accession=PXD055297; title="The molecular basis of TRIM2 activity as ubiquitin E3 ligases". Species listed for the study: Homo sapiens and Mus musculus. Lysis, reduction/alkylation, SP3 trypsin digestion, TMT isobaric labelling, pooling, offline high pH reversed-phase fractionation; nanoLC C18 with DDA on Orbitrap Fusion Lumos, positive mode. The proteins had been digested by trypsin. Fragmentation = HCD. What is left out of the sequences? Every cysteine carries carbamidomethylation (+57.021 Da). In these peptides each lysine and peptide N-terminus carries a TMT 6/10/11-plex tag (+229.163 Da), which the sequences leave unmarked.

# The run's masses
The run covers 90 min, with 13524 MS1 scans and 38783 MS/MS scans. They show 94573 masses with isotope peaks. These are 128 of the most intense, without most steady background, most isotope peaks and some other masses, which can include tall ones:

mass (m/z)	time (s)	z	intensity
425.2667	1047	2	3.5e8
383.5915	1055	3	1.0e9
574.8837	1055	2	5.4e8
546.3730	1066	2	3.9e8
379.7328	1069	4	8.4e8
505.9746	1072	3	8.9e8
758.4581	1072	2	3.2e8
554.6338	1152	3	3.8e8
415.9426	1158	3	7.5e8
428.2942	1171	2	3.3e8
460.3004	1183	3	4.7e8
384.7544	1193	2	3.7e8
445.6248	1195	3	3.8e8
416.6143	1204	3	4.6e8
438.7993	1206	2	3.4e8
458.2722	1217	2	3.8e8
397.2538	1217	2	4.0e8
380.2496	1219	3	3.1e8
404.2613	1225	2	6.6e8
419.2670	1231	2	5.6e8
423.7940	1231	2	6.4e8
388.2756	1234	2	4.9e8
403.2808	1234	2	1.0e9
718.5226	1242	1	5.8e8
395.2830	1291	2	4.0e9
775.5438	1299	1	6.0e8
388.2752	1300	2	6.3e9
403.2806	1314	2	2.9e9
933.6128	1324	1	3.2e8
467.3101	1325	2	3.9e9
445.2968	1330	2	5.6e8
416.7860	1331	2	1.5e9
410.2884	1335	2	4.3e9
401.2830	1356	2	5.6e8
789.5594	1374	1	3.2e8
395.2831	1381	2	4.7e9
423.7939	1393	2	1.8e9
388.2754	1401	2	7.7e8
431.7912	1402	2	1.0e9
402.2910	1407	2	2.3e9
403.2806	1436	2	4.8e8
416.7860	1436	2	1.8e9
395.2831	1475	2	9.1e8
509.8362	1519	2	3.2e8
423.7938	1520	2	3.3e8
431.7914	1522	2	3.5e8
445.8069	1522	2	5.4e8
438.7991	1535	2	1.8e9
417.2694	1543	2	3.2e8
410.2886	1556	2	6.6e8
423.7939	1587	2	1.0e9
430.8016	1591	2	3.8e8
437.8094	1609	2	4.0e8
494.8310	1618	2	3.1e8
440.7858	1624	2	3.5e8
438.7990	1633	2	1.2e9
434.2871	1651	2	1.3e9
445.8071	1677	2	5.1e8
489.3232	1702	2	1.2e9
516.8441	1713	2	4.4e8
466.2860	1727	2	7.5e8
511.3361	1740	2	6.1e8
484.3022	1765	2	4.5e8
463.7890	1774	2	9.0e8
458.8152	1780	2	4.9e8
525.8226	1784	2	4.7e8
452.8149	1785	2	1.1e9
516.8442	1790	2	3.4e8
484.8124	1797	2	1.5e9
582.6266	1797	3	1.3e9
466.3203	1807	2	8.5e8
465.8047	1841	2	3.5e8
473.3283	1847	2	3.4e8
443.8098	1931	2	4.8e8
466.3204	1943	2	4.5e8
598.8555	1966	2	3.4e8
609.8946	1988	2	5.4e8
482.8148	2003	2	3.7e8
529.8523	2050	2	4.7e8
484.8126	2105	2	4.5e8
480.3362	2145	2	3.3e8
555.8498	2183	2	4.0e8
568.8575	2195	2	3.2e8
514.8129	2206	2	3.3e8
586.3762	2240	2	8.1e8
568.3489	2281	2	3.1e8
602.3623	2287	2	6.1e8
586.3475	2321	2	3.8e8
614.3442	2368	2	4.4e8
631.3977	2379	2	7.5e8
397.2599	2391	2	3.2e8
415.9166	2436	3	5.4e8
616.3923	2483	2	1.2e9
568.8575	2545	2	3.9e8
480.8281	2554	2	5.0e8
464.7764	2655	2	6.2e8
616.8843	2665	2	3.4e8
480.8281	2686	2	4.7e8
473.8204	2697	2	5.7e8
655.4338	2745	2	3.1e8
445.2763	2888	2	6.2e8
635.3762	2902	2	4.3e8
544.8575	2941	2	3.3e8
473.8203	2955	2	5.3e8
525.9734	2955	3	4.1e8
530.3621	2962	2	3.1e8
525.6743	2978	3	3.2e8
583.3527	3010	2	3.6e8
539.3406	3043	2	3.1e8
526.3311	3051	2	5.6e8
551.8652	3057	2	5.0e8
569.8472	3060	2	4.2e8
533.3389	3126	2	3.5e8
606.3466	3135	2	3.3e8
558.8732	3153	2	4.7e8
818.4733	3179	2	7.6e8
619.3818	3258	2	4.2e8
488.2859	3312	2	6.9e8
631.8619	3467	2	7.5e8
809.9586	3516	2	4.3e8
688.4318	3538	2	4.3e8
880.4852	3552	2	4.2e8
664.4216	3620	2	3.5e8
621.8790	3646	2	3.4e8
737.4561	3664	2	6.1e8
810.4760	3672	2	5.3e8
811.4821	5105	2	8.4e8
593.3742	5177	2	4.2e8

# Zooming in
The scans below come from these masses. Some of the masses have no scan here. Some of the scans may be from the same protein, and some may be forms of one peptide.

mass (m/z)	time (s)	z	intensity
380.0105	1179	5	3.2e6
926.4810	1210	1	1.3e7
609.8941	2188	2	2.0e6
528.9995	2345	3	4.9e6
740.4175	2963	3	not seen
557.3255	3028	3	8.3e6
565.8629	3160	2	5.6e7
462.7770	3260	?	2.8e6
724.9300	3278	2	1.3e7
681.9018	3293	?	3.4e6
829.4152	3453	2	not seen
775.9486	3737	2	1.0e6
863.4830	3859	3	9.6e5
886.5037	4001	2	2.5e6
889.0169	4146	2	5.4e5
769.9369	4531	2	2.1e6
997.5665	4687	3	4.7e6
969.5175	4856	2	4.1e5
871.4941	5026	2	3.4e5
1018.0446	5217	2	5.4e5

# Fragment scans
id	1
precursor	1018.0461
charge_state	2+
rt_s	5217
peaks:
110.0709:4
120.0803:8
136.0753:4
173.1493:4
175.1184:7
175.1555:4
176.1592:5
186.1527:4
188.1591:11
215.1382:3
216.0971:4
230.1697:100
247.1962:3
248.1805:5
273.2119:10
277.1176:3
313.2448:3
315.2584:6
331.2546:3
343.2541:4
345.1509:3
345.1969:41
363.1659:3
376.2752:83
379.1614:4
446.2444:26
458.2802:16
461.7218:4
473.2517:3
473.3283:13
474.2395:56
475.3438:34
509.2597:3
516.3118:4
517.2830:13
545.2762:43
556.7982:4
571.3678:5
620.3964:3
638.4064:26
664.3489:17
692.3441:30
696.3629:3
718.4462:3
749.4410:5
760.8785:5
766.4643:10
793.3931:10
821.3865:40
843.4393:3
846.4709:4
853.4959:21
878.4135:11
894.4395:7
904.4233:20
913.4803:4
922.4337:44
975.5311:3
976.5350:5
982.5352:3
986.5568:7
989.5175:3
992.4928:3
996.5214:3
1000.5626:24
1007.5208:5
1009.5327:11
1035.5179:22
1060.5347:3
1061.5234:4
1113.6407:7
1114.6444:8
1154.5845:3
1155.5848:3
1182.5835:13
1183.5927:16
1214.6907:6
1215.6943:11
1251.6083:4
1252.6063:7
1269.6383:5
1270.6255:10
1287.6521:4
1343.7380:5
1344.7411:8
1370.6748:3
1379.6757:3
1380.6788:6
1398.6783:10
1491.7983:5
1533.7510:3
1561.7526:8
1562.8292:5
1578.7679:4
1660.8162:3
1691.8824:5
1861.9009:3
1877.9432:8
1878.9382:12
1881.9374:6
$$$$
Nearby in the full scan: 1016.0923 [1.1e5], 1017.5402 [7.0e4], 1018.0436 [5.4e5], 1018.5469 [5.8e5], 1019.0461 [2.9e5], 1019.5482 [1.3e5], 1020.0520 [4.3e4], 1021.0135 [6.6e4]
Matches:
#1 DEAFETIFSQYVK (confidence 0.99)
Protein: GRAM domain-containing protein 4 (Gramd4, Q8CB44)
Peak assignments:
ion	m/z
F immonium	120.0803
Y immonium	136.0753
int. TI	215.1382
int. SQ	216.0971
tag ion	230.1697
int. FE	277.1176
b1	345.1969
int. FSQ	363.1659
y1	376.2752
int. SQY	379.1614
a2	446.2444
b2	474.2395
y2	475.3438
a3	517.2830
b3	545.2762
y3-H2O	620.3964
y3	638.4064
a4	664.3489
b4	692.3441
y4-NH3	749.4410
y4	766.4643
a5	793.3931
b5	821.3865
y5	853.4959
a6	894.4395
b6-H2O	904.4233
b6	922.4337
y6	1000.5626
a7	1007.5208
parent-NH3++	1009.5327
b7	1035.5179
y7	1113.6407
y7 iso1	1114.6444
a8	1154.5845
a8 iso1	1155.5848
b8	1182.5835
b8 iso1	1183.5927
y8	1214.6907
b9-H2O	1251.6083
b9-H2O iso1	1252.6063
y9	1343.7380
y9 iso1	1344.7411
b10-H2O	1379.6757

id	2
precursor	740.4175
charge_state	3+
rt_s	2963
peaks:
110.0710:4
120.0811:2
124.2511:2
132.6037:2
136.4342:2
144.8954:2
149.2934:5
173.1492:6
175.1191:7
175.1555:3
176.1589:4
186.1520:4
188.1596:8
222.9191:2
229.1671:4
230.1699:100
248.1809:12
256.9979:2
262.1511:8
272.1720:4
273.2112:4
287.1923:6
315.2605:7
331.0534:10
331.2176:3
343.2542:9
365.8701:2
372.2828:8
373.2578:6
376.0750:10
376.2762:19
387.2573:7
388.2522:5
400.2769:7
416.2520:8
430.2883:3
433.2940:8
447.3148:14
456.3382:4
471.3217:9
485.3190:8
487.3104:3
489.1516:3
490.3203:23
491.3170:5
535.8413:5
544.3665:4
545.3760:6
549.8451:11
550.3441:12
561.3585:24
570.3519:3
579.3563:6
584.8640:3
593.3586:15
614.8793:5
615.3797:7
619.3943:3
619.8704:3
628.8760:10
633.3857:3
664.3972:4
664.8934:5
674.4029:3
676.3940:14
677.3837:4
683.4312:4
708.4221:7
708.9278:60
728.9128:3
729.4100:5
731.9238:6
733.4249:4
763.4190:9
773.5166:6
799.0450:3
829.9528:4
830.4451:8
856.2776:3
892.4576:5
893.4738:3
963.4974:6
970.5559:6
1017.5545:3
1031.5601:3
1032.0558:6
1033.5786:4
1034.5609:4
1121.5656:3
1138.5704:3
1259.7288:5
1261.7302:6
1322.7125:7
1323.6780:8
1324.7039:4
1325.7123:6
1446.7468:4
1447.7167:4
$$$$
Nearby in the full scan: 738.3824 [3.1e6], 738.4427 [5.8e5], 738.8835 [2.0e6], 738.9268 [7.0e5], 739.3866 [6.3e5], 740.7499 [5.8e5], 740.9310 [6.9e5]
Matches:
#1 WKPVESAAESDAGGK (confidence 0.99)
Protein: Solute carrier family 38 member 10 (Slc38a10, Q5I012)
Peak assignments:
ion	m/z
tag ion	230.1699
y1	376.2762
b2++	387.2573
a1	388.2522
b1	416.2520
y2	433.2940
b4++	485.3190
y3	490.3203
b5++	549.8451
b5++ iso1	550.3441
y4	561.3585
b6++	593.3586
b7-H2O++	619.8704
b7++	628.8760
b8++	664.3972
b8++ iso1	664.8934
y5	676.3940
int. KPVE	683.4312
b9++	728.9128
b9++ iso1	729.4100
y6	763.4190
b2	773.5166
b11++	829.9528
y7	892.4576
y8	963.4974
y10	1121.5656
y13	1446.7468

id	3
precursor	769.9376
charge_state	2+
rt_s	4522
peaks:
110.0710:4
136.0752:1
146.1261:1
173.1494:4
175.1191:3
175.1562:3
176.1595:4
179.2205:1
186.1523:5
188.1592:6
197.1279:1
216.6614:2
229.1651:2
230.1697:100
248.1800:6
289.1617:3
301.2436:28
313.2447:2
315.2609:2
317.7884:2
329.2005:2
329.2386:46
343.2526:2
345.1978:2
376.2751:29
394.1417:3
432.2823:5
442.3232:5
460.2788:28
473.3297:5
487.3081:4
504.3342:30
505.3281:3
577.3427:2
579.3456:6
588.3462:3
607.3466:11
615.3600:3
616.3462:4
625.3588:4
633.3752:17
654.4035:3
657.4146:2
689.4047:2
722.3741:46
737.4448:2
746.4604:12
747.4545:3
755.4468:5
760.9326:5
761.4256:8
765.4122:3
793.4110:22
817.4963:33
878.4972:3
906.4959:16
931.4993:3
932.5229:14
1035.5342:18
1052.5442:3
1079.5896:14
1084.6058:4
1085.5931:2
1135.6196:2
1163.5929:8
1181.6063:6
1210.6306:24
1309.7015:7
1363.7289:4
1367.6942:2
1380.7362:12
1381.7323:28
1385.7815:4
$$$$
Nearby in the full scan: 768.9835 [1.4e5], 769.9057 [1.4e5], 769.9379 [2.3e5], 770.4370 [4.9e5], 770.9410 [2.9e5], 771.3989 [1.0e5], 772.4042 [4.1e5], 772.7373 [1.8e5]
Matches:
#1 VMFDALEQK (confidence 0.99)
Protein: Ubiquitin carboxyl-terminal hydrolase 47 (Usp47, Q8BY87)
Peak assignments:
ion	m/z
tag ion	230.1697
a1	301.2436
b1	329.2386
y1	376.2751
int. MFD	394.1417
a2	432.2823
b2	460.2788
y2-NH3	487.3081
y2	504.3342
a3	579.3456
b3	607.3466
y3-H2O	615.3600
y3-NH3	616.3462
y3	633.3752
b4	722.3741
y4	746.4604
parent-H2O++	760.9326
parent-NH3++	761.4256
a5	765.4122
b5	793.4110
y5	817.4963
a6	878.4972
b6	906.4959
y6	932.5229
b7	1035.5342
y7	1079.5896
b8	1163.5929
y8	1210.6306

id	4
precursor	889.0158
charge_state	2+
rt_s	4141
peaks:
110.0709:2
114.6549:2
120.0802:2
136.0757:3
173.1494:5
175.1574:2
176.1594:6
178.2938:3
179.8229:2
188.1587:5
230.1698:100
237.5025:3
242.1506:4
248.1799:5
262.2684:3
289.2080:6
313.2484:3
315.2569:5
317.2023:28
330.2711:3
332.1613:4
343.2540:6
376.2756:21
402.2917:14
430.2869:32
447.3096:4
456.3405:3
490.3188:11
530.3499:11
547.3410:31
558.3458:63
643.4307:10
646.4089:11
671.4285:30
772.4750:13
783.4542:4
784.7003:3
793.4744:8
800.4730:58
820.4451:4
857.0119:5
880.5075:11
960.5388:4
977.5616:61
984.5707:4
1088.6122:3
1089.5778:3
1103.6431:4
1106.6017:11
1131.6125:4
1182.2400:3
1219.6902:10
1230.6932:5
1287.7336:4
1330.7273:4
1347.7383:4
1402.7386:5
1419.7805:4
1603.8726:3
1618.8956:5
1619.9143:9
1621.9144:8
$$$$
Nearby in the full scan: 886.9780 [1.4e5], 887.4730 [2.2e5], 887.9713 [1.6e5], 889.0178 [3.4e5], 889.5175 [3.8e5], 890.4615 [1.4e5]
Matches:
#1 SLQLEPSFVGNK (confidence 0.99)
Protein: Rapamycin-insensitive companion of mTOR (Rictor, Q6QI06)
Peak assignments:
ion	m/z
F immonium	120.0802
tag ion	230.1698
int. LQ	242.1506
a1	289.2080
b1	317.2023
int. PSF	332.1613
y1	376.2756
a2	402.2917
b2	430.2869
y2	490.3188
a3	530.3499
y3	547.3410
b3	558.3458
a4	643.4307
y4	646.4089
b4	671.4285
a5	772.4750
y5	793.4744
b5	800.4730
y6	880.5075
y7-NH3	960.5388
y7	977.5616
y8-NH3	1089.5778
y8	1106.6017
y9	1219.6902
b9	1230.6932
y10-NH3	1330.7273
y10	1347.7383

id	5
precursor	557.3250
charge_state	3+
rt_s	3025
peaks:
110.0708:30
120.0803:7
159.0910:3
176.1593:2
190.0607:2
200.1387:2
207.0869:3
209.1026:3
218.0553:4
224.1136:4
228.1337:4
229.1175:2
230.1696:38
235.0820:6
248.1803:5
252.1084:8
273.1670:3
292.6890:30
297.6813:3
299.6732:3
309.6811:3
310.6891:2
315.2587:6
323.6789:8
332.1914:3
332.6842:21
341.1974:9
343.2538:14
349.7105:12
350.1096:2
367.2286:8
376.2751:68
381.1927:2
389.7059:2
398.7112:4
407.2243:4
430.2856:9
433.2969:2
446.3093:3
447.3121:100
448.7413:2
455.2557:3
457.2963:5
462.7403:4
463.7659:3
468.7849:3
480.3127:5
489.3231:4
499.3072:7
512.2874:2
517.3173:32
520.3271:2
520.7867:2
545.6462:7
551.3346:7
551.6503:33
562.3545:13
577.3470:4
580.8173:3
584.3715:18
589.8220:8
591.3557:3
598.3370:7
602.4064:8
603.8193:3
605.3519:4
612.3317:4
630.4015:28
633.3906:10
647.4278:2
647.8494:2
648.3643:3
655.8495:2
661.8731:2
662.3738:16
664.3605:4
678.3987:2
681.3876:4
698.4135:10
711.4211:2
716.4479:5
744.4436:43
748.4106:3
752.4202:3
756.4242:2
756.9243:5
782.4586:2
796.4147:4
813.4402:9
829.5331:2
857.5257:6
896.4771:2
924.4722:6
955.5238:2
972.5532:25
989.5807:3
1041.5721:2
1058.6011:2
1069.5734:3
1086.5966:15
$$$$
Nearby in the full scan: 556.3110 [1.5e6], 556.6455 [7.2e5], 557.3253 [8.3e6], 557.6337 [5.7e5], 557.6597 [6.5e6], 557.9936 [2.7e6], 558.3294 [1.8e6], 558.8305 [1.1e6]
Matches:
#1 LSSLNLDNHAK (confidence 0.99)
Protein: Small ribosomal subunit protein mS35 (Mrps35, Q8BJZ4)
Peak assignments:
ion	m/z
H immonium	110.0708
int. LN-CO	200.1387
int. HA	209.1026
int. NH-CO	224.1136
int. LN	228.1337
int. LD	229.1175
tag ion	230.1696
int. NH	252.1084
y3++	292.6890
a1	315.2587
y4-NH3++	341.1974
b1	343.2538
y4++	349.7105
y1	376.2751
y5-NH3++	398.7112
y5++	407.2243
b2	430.2856
y2	447.3121
y6-NH3++	455.2557
y6++	463.7659
a3	489.3231
b3-H2O	499.3072
b3	517.3173
y7++	520.7867
parent-NH3+++	551.6503
y3	584.3715
a4	602.4064
b9-NH3++	603.8193
b9++	612.3317
b4	630.4015
b10++	647.8494
y10-NH3++	655.8495
y10++	664.3605
y4-NH3	681.3876
y4	698.4135
a5	716.4479
b5	744.4436
y5-NH3	796.4147
y5	813.4402
a6	829.5331
b6	857.5257
b7-NH3	955.5238
b7	972.5532
a8	1058.6011
b8-NH3	1069.5734
b8	1086.5966

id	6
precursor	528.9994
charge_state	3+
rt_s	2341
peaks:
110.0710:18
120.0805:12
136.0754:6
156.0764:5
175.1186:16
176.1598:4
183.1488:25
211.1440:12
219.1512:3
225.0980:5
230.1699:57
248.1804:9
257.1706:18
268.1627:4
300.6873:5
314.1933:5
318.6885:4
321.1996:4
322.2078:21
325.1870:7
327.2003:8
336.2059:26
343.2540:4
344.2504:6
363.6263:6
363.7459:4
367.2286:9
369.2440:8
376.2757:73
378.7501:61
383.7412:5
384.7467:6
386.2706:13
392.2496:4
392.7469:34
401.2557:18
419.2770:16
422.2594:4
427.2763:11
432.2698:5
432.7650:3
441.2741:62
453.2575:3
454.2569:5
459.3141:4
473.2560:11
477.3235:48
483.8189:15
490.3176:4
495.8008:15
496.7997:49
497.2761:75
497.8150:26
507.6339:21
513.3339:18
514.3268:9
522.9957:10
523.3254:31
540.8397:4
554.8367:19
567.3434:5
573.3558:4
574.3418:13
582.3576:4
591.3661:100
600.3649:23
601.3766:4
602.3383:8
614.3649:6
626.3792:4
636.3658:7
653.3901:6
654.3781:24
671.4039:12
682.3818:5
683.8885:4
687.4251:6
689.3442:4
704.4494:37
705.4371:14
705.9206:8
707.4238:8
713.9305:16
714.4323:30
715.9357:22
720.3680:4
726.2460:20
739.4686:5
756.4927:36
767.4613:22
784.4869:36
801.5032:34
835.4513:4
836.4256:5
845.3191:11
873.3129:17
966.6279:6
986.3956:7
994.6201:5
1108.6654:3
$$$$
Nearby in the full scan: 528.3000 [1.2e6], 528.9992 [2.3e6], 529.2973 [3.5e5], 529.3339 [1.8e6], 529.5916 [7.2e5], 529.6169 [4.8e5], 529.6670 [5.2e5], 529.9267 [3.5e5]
Matches:
#1 RPTSLPLNTK (confidence 0.99)
Protein: Bone morphogenetic protein receptor type-2 (Bmpr2, O35607)
Peak assignments:
ion	m/z
int. LP-CO	183.1488
int. LP	211.1440
tag ion	230.1699
int. PLN	325.1870
b4-H2O++	327.2003
b4++	336.2059
y1	376.2757
b5-H2O++	383.7412
b1	386.2706
y5-H2O++	392.2496
b5++	392.7469
y5++	401.2557
b6-H2O++	432.2698
b6-NH3++	432.7650
b6++	441.2741
y2-H2O	459.3141
y2	477.3235
b7++	497.8150
parent-H2O+++	522.9957
parent-NH3+++	523.3254
b8++	554.8367
b3-NH3	567.3434
y3-H2O	573.3558
y3-NH3	574.3418
y3	591.3661
y9++	600.3649
b4-H2O	653.3901
b4-NH3	654.3781
b4	671.4039
y4-NH3	687.4251
y4	704.4494
a5	756.4927
b5-NH3	767.4613
b5	784.4869
y5	801.5032
a7	966.6279
b7	994.6201
b8	1108.6654

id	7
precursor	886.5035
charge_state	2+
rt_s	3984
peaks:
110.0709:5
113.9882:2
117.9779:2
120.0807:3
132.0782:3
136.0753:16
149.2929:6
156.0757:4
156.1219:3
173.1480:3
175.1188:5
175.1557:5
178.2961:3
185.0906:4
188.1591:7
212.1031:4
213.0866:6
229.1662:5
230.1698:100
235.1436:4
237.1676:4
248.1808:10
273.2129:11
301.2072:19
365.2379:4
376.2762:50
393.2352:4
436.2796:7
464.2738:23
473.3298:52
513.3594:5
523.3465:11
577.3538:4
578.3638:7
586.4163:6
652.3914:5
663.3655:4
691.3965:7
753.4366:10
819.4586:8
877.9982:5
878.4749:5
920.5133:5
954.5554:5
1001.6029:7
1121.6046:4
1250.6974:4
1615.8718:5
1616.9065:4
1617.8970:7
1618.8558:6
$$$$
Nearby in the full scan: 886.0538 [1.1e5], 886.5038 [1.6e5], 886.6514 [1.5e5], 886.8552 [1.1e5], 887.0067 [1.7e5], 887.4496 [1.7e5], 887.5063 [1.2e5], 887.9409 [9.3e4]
Matches:
#1 AYLNQTVTEFK (confidence 0.99)
Protein: Ubiquitin carboxyl-terminal hydrolase 47 (Usp47, Q8BY87)
Peak assignments:
ion	m/z
F immonium	120.0807
Y immonium	136.0753
tag ion	230.1698
a1	273.2129
b1	301.2072
y1	376.2762
a2	436.2796
b2	464.2738
y2	523.3465
b3	577.3538
y3	652.3914
b4	691.3965
y4	753.4366
b5	819.4586
parent-NH3++	877.9982
b6	920.5133

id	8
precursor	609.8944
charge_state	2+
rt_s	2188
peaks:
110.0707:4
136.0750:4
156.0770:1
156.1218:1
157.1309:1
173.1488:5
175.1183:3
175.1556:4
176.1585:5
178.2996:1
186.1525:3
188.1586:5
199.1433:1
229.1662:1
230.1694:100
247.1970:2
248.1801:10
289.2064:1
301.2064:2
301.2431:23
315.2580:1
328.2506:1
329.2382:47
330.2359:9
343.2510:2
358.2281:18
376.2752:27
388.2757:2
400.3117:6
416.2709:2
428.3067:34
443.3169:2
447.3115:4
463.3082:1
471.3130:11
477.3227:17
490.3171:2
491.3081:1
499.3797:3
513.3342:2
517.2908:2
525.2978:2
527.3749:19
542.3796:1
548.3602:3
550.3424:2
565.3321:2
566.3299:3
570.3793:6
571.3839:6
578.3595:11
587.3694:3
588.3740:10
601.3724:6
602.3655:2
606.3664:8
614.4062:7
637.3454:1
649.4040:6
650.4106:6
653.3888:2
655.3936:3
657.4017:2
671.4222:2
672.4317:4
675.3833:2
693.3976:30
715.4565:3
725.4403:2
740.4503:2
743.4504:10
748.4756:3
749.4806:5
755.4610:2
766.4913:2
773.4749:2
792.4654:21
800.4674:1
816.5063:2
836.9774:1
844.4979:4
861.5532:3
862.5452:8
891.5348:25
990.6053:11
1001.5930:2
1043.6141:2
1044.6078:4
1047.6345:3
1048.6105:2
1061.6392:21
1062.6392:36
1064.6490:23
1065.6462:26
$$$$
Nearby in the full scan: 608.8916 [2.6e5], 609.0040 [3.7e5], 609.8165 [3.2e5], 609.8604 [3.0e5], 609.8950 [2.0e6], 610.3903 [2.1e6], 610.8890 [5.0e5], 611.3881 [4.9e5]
Matches:
#1 QLVTTAK (confidence 0.90)
Protein: Probable helicase with zinc finger domain (Helz, Q6DFV5)
Peak assignments:
ion	m/z
tag ion	230.1694
a1	330.2359
b1	358.2281
y1	376.2752
a2	443.3169
y2	447.3115
b2	471.3130
a3	542.3796
y3	548.3602
b3	570.3793
y4	649.4040
b4	671.4222
y5	748.4756
y6	861.5532

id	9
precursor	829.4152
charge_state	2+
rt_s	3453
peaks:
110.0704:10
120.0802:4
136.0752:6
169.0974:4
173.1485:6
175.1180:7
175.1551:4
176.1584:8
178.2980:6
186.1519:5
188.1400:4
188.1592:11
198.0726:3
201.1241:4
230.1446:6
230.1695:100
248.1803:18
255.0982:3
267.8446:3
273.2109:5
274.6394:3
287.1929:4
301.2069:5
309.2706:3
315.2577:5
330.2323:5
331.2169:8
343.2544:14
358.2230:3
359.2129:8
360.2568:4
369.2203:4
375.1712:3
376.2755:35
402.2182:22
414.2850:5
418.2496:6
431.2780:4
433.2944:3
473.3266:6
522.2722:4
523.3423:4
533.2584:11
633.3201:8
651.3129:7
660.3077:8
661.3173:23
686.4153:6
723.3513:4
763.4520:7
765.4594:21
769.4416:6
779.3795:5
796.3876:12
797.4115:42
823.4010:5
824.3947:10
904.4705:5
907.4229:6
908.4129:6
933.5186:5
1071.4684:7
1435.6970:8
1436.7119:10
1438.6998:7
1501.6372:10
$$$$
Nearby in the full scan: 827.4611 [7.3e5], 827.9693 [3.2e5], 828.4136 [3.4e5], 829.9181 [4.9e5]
Matches:
#1 GDMQYM[Oxidation]YFK with an M+1 precursor (confidence 0.99)
Protein: Ubiquitin carboxyl-terminal hydrolase 47 (Usp47, Q8BY87)
Peak assignments:
ion	m/z
F immonium	120.0802
Y immonium	136.0752
tag ion	230.1695
b1	287.1929
y1	376.2755
b2	402.2182
y2	523.3423
b3	533.2584
a4	633.3201
b4	661.3173
y3	686.4153
y4-CH4SO	769.4416
b6-CH4SO	907.4229

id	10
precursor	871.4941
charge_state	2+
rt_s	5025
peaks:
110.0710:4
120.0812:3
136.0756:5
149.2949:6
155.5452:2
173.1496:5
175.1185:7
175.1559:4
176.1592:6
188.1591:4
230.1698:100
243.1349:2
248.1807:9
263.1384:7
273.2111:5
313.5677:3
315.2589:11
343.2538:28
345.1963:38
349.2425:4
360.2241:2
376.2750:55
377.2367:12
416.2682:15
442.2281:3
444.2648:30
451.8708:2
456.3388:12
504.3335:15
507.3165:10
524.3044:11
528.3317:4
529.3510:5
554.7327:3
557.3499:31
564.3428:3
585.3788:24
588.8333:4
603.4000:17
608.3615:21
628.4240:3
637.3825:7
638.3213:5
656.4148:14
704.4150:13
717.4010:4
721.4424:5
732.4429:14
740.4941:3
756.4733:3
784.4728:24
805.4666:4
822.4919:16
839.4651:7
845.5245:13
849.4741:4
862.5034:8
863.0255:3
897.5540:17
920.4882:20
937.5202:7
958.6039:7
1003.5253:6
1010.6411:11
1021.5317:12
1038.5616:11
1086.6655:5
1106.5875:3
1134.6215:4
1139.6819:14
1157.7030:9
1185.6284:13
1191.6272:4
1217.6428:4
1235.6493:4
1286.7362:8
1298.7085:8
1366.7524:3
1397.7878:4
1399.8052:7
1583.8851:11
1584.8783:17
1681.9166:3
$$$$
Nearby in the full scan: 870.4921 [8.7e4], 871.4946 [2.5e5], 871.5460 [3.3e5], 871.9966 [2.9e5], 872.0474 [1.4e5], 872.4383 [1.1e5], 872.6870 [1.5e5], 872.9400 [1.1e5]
Matches:
#1 DVLFTDTITMK (confidence 0.99)
Protein: Rapamycin-insensitive companion of mTOR (Rictor, Q6QI06)
Peak assignments:
ion	m/z
F immonium	120.0812
tag ion	230.1698
b1	345.1963
int. VLF	360.2241
y1	376.2750
a2	416.2682
b2	444.2648
y2	507.3165
a3	529.3510
b3	557.3499
y3	608.3615
b4	704.4150
y4	721.4424
b5	805.4666
y5	822.4919
b6	920.4882
y6	937.5202
b7-H2O	1003.5253
b7	1021.5317
y7	1038.5616
b8	1134.6215
y8	1185.6284
b9-H2O	1217.6428
b9	1235.6493
y9	1298.7085
y10	1397.7878
Apparently also in the isolation window: LLEAQILEVQK/2 at m/z 871.55, with b2 456.3388, y2 504.3335, b3 585.3788, y3 603.4000, b4 656.4148, y4 732.4429, b5 784.4728, y5 845.5245, b6 897.5540, y6 958.6039, b7 1010.6411, y7 1086.6655, b8 1139.6819, y8 1157.7030

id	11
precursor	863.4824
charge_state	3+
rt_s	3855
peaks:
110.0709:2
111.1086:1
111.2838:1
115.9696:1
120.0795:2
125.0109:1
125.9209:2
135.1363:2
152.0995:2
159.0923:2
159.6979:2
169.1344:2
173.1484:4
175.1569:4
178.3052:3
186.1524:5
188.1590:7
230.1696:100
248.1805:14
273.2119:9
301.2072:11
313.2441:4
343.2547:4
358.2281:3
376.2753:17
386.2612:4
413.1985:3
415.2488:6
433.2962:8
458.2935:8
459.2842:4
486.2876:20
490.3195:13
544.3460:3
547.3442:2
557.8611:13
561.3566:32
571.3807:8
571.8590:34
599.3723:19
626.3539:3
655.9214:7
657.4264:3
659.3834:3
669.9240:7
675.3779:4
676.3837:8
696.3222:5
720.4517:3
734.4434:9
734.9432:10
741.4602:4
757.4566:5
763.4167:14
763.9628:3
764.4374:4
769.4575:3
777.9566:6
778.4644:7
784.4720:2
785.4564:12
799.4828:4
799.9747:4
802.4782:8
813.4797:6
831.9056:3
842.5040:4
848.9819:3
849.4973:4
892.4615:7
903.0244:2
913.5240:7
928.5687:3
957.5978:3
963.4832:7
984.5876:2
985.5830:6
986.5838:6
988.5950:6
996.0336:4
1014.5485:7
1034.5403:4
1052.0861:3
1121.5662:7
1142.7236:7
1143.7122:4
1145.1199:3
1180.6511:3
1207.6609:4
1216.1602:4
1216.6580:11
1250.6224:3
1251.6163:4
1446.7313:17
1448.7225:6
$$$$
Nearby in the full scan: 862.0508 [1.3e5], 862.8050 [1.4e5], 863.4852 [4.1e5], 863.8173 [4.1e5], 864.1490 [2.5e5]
Against scan 2, this peptide measures about 369.19 Da heavier. The peaks in common include that scan's y3, y4, y5, y6, y7, y8, y10 and y13. Moved by the same mass, divided by the ion's charge: scan 2's b1 to 785.4564 (b6 here), b2 to 1142.7236 (b7 here), b2++ to 571.8590 (b7++ here), b4++ to 669.9240 (b9++ here), b5++ to 734.4434 (b10++ here).
Matches:
#1 AGGALWKPVESAAESDAGGK (confidence 0.99)
Protein: Solute carrier family 38 member 10 (Slc38a10, Q5I012)
Peak assignments:
ion	m/z
W immonium	159.0923
tag ion	230.1696
a1	273.2119
b1	301.2072
b2	358.2281
y1	376.2753
b3	415.2488
y2	433.2962
a4	458.2935
b4	486.2876
y3	490.3195
int. WK	544.3460
y4	561.3566
a5	571.3807
b7++	571.8590
b5	599.3723
int. LWK	657.4264
b9++	669.9240
y5	676.3837
b10++	734.4434
b10++ iso1	734.9432
a6	757.4566
y6	763.4167
b11-NH3++	769.4575
b11++	777.9566
b11++ iso1	778.4644
b6	785.4564
b12++	813.4797
b13++	848.9819
y7	892.4615
b14++	913.5240
y8	963.4832
b16++	1014.5485
y9	1034.5403
y16++	1052.0861
y10	1121.5662
b7	1142.7236
y11	1250.6224
y11 iso1	1251.6163
y13	1446.7313

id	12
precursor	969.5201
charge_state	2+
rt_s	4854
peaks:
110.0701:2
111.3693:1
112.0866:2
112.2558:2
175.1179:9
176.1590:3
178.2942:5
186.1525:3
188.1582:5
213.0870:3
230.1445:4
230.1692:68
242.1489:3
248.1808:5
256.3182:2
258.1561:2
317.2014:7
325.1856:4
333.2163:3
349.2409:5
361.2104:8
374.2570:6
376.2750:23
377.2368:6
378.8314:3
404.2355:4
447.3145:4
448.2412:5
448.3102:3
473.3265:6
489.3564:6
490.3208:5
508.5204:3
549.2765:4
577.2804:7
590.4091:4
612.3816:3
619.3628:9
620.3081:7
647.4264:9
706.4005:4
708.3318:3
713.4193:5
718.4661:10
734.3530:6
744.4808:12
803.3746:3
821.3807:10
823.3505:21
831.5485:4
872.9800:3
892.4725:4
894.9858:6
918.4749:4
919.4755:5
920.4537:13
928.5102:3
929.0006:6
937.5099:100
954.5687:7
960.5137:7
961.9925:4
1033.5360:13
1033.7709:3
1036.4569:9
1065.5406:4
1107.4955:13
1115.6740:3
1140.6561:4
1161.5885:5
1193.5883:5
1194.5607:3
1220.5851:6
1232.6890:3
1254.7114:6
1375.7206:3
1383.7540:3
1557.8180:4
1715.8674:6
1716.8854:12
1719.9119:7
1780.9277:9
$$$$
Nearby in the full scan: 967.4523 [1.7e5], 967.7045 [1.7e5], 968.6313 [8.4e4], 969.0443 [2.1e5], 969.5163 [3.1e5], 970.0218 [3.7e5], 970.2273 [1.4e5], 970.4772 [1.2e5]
Matches:
#1 SSSENSVLQTLLQM[Oxidation]R (confidence 0.90)
Protein: Small ribosomal subunit protein mS35 (Mrps35, Q8BJZ4)
Peak assignments:
ion	m/z
R-NH3 immonium	112.0866
y1	175.1179
tag ion	230.1692
y2-CH4SO	258.1561
b1	317.2014
b2	404.2355
y5-CH4SO	612.3816
b4	620.3081
b5	734.3530
b6-H2O	803.3746
b6	821.3807
b7	920.4537
parent-CH4SO++	937.5099
y8-CH4SO	954.5687
parent-H2O++	960.5137
b8	1033.5360
b9	1161.5885
y11-CH4SO	1254.7114
b11	1375.7206
y12-CH4SO	1383.7540
y14-CH4SO	1557.8180
Apparently also in the isolation window: FLESPDFQPSIAK/2 at m/z 969.04, with y1 376.2750, y2 447.3145, b2 490.3208, b3 619.3628, y4 647.4264, b4 706.4005, y5 744.4808, b6 918.4749, b7 1065.5406

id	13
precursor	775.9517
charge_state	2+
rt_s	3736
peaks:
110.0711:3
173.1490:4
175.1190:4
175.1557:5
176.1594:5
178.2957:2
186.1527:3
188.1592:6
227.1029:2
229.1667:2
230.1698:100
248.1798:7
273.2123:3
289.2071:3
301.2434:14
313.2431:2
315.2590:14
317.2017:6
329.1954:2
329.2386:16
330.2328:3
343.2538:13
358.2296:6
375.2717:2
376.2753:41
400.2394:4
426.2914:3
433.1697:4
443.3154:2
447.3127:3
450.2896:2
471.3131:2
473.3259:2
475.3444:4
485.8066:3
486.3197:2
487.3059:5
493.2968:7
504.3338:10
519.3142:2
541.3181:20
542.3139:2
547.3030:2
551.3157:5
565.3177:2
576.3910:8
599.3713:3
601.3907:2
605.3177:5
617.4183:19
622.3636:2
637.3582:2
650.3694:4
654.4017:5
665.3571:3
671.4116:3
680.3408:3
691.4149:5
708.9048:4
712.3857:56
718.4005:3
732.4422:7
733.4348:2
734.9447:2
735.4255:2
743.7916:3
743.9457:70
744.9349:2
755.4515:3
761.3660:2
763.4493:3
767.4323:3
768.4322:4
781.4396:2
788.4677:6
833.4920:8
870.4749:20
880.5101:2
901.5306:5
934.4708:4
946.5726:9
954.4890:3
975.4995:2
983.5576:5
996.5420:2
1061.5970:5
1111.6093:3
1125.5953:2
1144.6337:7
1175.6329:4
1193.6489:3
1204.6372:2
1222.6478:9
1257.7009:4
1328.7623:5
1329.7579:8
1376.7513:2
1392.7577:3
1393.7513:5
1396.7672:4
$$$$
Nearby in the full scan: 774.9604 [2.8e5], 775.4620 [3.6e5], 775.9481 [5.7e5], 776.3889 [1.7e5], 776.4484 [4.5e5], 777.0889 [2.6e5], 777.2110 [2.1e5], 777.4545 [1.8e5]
Matches:
#1 LM[Oxidation]DITDIQK (confidence 0.90)
Protein: GRAM domain-containing protein 4 (Gramd4, Q8CB44)
Peak assignments:
ion	m/z
tag ion	230.1698
a1	315.2590
b1	343.2538
y1	376.2753
b2-CH4SO	426.2914
y2-H2O	486.3197
y2-NH3	487.3059
y2	504.3338
b3-CH4SO	541.3181
b3	605.3177
y3	617.4183
b4-CH4SO	654.4017
b4	718.4005
y4	732.4422
parent-CH4SO++	743.9457
b5-CH4SO	755.4515
parent-NH3++	767.4323
y5	833.4920
b6-CH4SO	870.4749
b6	934.4708
y6	946.5726
b7-CH4SO	983.5576
y7	1061.5970
y8-CH4SO	1144.6337

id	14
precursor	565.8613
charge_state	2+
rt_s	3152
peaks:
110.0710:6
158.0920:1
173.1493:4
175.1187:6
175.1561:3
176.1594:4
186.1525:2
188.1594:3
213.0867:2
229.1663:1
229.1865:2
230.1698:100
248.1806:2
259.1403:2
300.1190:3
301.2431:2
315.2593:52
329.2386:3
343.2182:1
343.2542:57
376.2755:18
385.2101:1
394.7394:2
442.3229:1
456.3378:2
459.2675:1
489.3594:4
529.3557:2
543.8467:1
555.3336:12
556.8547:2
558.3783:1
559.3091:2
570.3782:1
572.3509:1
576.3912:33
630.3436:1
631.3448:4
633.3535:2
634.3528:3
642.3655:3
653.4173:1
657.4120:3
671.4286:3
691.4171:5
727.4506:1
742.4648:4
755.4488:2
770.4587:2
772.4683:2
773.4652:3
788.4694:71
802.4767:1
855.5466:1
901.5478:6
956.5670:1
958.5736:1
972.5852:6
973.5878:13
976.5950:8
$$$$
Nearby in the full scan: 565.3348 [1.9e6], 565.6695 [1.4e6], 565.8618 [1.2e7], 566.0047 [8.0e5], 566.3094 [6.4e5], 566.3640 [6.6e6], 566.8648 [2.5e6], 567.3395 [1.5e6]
Matches:
#1 LLNTAITR (confidence 0.80)
Protein: Probable helicase with zinc finger domain (Helz, Q6DFV5), if the peptide is right
Peak assignments:
ion	m/z
y1-NH3	158.0920
y1	175.1187
tag ion	230.1698
y2-NH3	259.1403
a1	315.2593
b1	343.2542
b2	456.3378
parent-H2O++	556.8547
b3	570.3782
b4-H2O	653.4173
b4	671.4286
b5	742.4648
y7	788.4694
b6	855.5466

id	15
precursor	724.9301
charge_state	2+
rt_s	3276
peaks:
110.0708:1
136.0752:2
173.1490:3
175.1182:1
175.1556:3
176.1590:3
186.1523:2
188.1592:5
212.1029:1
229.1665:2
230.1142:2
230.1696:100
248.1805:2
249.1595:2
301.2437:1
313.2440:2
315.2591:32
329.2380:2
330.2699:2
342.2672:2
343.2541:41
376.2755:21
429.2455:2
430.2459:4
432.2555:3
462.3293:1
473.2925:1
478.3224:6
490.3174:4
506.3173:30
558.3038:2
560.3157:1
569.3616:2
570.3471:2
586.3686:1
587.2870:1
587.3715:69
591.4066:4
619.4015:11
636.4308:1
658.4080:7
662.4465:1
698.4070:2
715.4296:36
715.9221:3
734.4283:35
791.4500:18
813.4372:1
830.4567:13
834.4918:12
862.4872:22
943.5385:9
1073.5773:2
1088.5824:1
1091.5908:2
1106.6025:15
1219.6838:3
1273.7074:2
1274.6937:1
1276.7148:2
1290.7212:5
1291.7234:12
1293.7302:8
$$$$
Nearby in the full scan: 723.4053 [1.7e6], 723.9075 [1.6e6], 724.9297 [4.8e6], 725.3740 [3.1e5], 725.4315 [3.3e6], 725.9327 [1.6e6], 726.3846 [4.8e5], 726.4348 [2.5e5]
Matches:
#1 IYLDGAPNK (confidence 0.99)
Protein: Ubiquitin carboxyl-terminal hydrolase 47 (Usp47, Q8BY87)
Peak assignments:
ion	m/z
Y immonium	136.0752
int. PN	212.1029
tag ion	230.1696
a1	315.2591
b1	343.2541
y1	376.2755
y2-NH3	473.2925
a2	478.3224
y2	490.3174
b2	506.3173
y3-H2O	569.3616
y3-NH3	570.3471
y3	587.3715
a3	591.4066
b3	619.4015
y4	658.4080
y5-NH3	698.4070
y5	715.4296
parent-H2O++	715.9221
b4	734.4283
b5	791.4500
y6-NH3	813.4372
y6	830.4567
a6	834.4918
b6	862.4872
y7	943.5385
b8	1073.5773
y8	1106.6025

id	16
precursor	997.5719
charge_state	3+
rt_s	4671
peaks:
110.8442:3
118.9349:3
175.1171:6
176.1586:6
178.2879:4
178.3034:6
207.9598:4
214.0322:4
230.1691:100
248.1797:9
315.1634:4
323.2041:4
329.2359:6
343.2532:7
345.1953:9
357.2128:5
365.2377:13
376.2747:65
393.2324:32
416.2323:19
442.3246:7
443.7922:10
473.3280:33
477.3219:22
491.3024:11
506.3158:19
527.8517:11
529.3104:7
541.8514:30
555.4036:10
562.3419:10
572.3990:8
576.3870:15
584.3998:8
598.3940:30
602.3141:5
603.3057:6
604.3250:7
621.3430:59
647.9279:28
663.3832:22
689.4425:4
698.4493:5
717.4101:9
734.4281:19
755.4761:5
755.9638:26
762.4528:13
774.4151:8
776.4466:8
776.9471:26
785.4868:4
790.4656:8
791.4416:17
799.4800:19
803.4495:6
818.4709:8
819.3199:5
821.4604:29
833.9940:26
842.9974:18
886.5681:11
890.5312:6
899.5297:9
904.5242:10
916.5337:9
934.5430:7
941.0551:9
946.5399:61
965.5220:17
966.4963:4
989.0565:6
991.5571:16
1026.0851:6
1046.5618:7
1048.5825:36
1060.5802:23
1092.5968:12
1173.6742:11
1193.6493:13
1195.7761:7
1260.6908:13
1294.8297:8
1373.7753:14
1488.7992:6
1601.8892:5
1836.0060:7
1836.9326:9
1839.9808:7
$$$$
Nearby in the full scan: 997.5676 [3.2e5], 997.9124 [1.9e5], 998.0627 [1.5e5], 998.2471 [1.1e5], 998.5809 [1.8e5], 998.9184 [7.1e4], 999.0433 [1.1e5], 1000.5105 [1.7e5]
Matches:
#1 ADIKPVIVTDSSITTSLQTADK (confidence 0.90)
Protein: PHD finger protein 12 (Phf12, Q5SPL2)
Peak assignments:
ion	m/z
tag ion	230.1691
y1	376.2747
b2	416.2323
b4++	443.7922
y2	491.3024
b3	529.3104
b6++	541.8514
y3	562.3419
b7++	598.3940
b8++	647.9279
y4	663.3832
b9-H2O++	689.4425
b9++	698.4493
b10++	755.9638
y5-NH3	774.4151
b11-H2O++	790.4656
y5	791.4416
b11++	799.4800
b12-H2O++	833.9940
b12++	842.9974
b4	886.5681
b13-H2O++	890.5312
b13++	899.5297
y6	904.5242
b14-H2O++	941.0551
y7	991.5571
y8	1092.5968
y9	1193.6493
b7	1195.7761
b8	1294.8297

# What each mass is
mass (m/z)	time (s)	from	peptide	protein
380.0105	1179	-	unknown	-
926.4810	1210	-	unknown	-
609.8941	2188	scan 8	QLVTTAK	Helz
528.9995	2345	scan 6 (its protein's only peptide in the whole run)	RPTSLPLNTK	Bmpr2 (rests on one peptide)
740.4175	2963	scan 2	WKPVESAAESDAGGK	Slc38a10
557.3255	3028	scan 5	LSSLNLDNHAK	Mrps35
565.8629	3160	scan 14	LLNTAITR (uncertain)	Helz, if the peptide is right
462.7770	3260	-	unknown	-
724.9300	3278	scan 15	IYLDGAPNK	Usp47
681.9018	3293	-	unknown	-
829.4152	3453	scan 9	GDMQYM[Oxidation]YFK with an M+1 precursor	Usp47
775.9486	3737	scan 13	LM[Oxidation]DITDIQK	Gramd4
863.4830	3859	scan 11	AGGALWKPVESAAESDAGGK	Slc38a10
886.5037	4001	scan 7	AYLNQTVTEFK	Usp47
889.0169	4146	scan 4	SLQLEPSFVGNK	Rictor
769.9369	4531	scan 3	VMFDALEQK	Usp47
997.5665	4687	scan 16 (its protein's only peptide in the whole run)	ADIKPVIVTDSSITTSLQTADK	Phf12 (rests on one peptide)
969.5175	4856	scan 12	SSSENSVLQTLLQM[Oxidation]R	Mrps35
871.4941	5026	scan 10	DVLFTDTITMK	Rictor
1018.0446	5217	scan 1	DEAFETIFSQYVK	Gramd4

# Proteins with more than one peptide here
- Scans 1 and 13: 2 peptides of GRAM domain-containing protein 4 (Gramd4, Q8CB44). These scans cover residues 568-576 and 610-622 of its 633 residues.
- Scans 2 and 11: 2 peptides of Solute carrier family 38 member 10 (Slc38a10, Q5I012). These scans cover residues 626-645 of its 1090 residues.
- Scans 3, 7, 9 and 15: 4 peptides of Ubiquitin carboxyl-terminal hydrolase 47 (Usp47, Q8BY87). These scans cover residues 279-287, 736-746, 1028-1036 and 1363-1371 of its 1376 residues.
- Scans 4 and 10: 2 peptides of Rapamycin-insensitive companion of mTOR (Rictor, Q6QI06). These scans cover residues 1155-1166 and 1356-1366 of its 1708 residues.
- Scans 5 and 12: 2 peptides of Small ribosomal subunit protein mS35 (Mrps35, Q8BJZ4). These scans cover residues 174-184 and 253-267 of its 320 residues.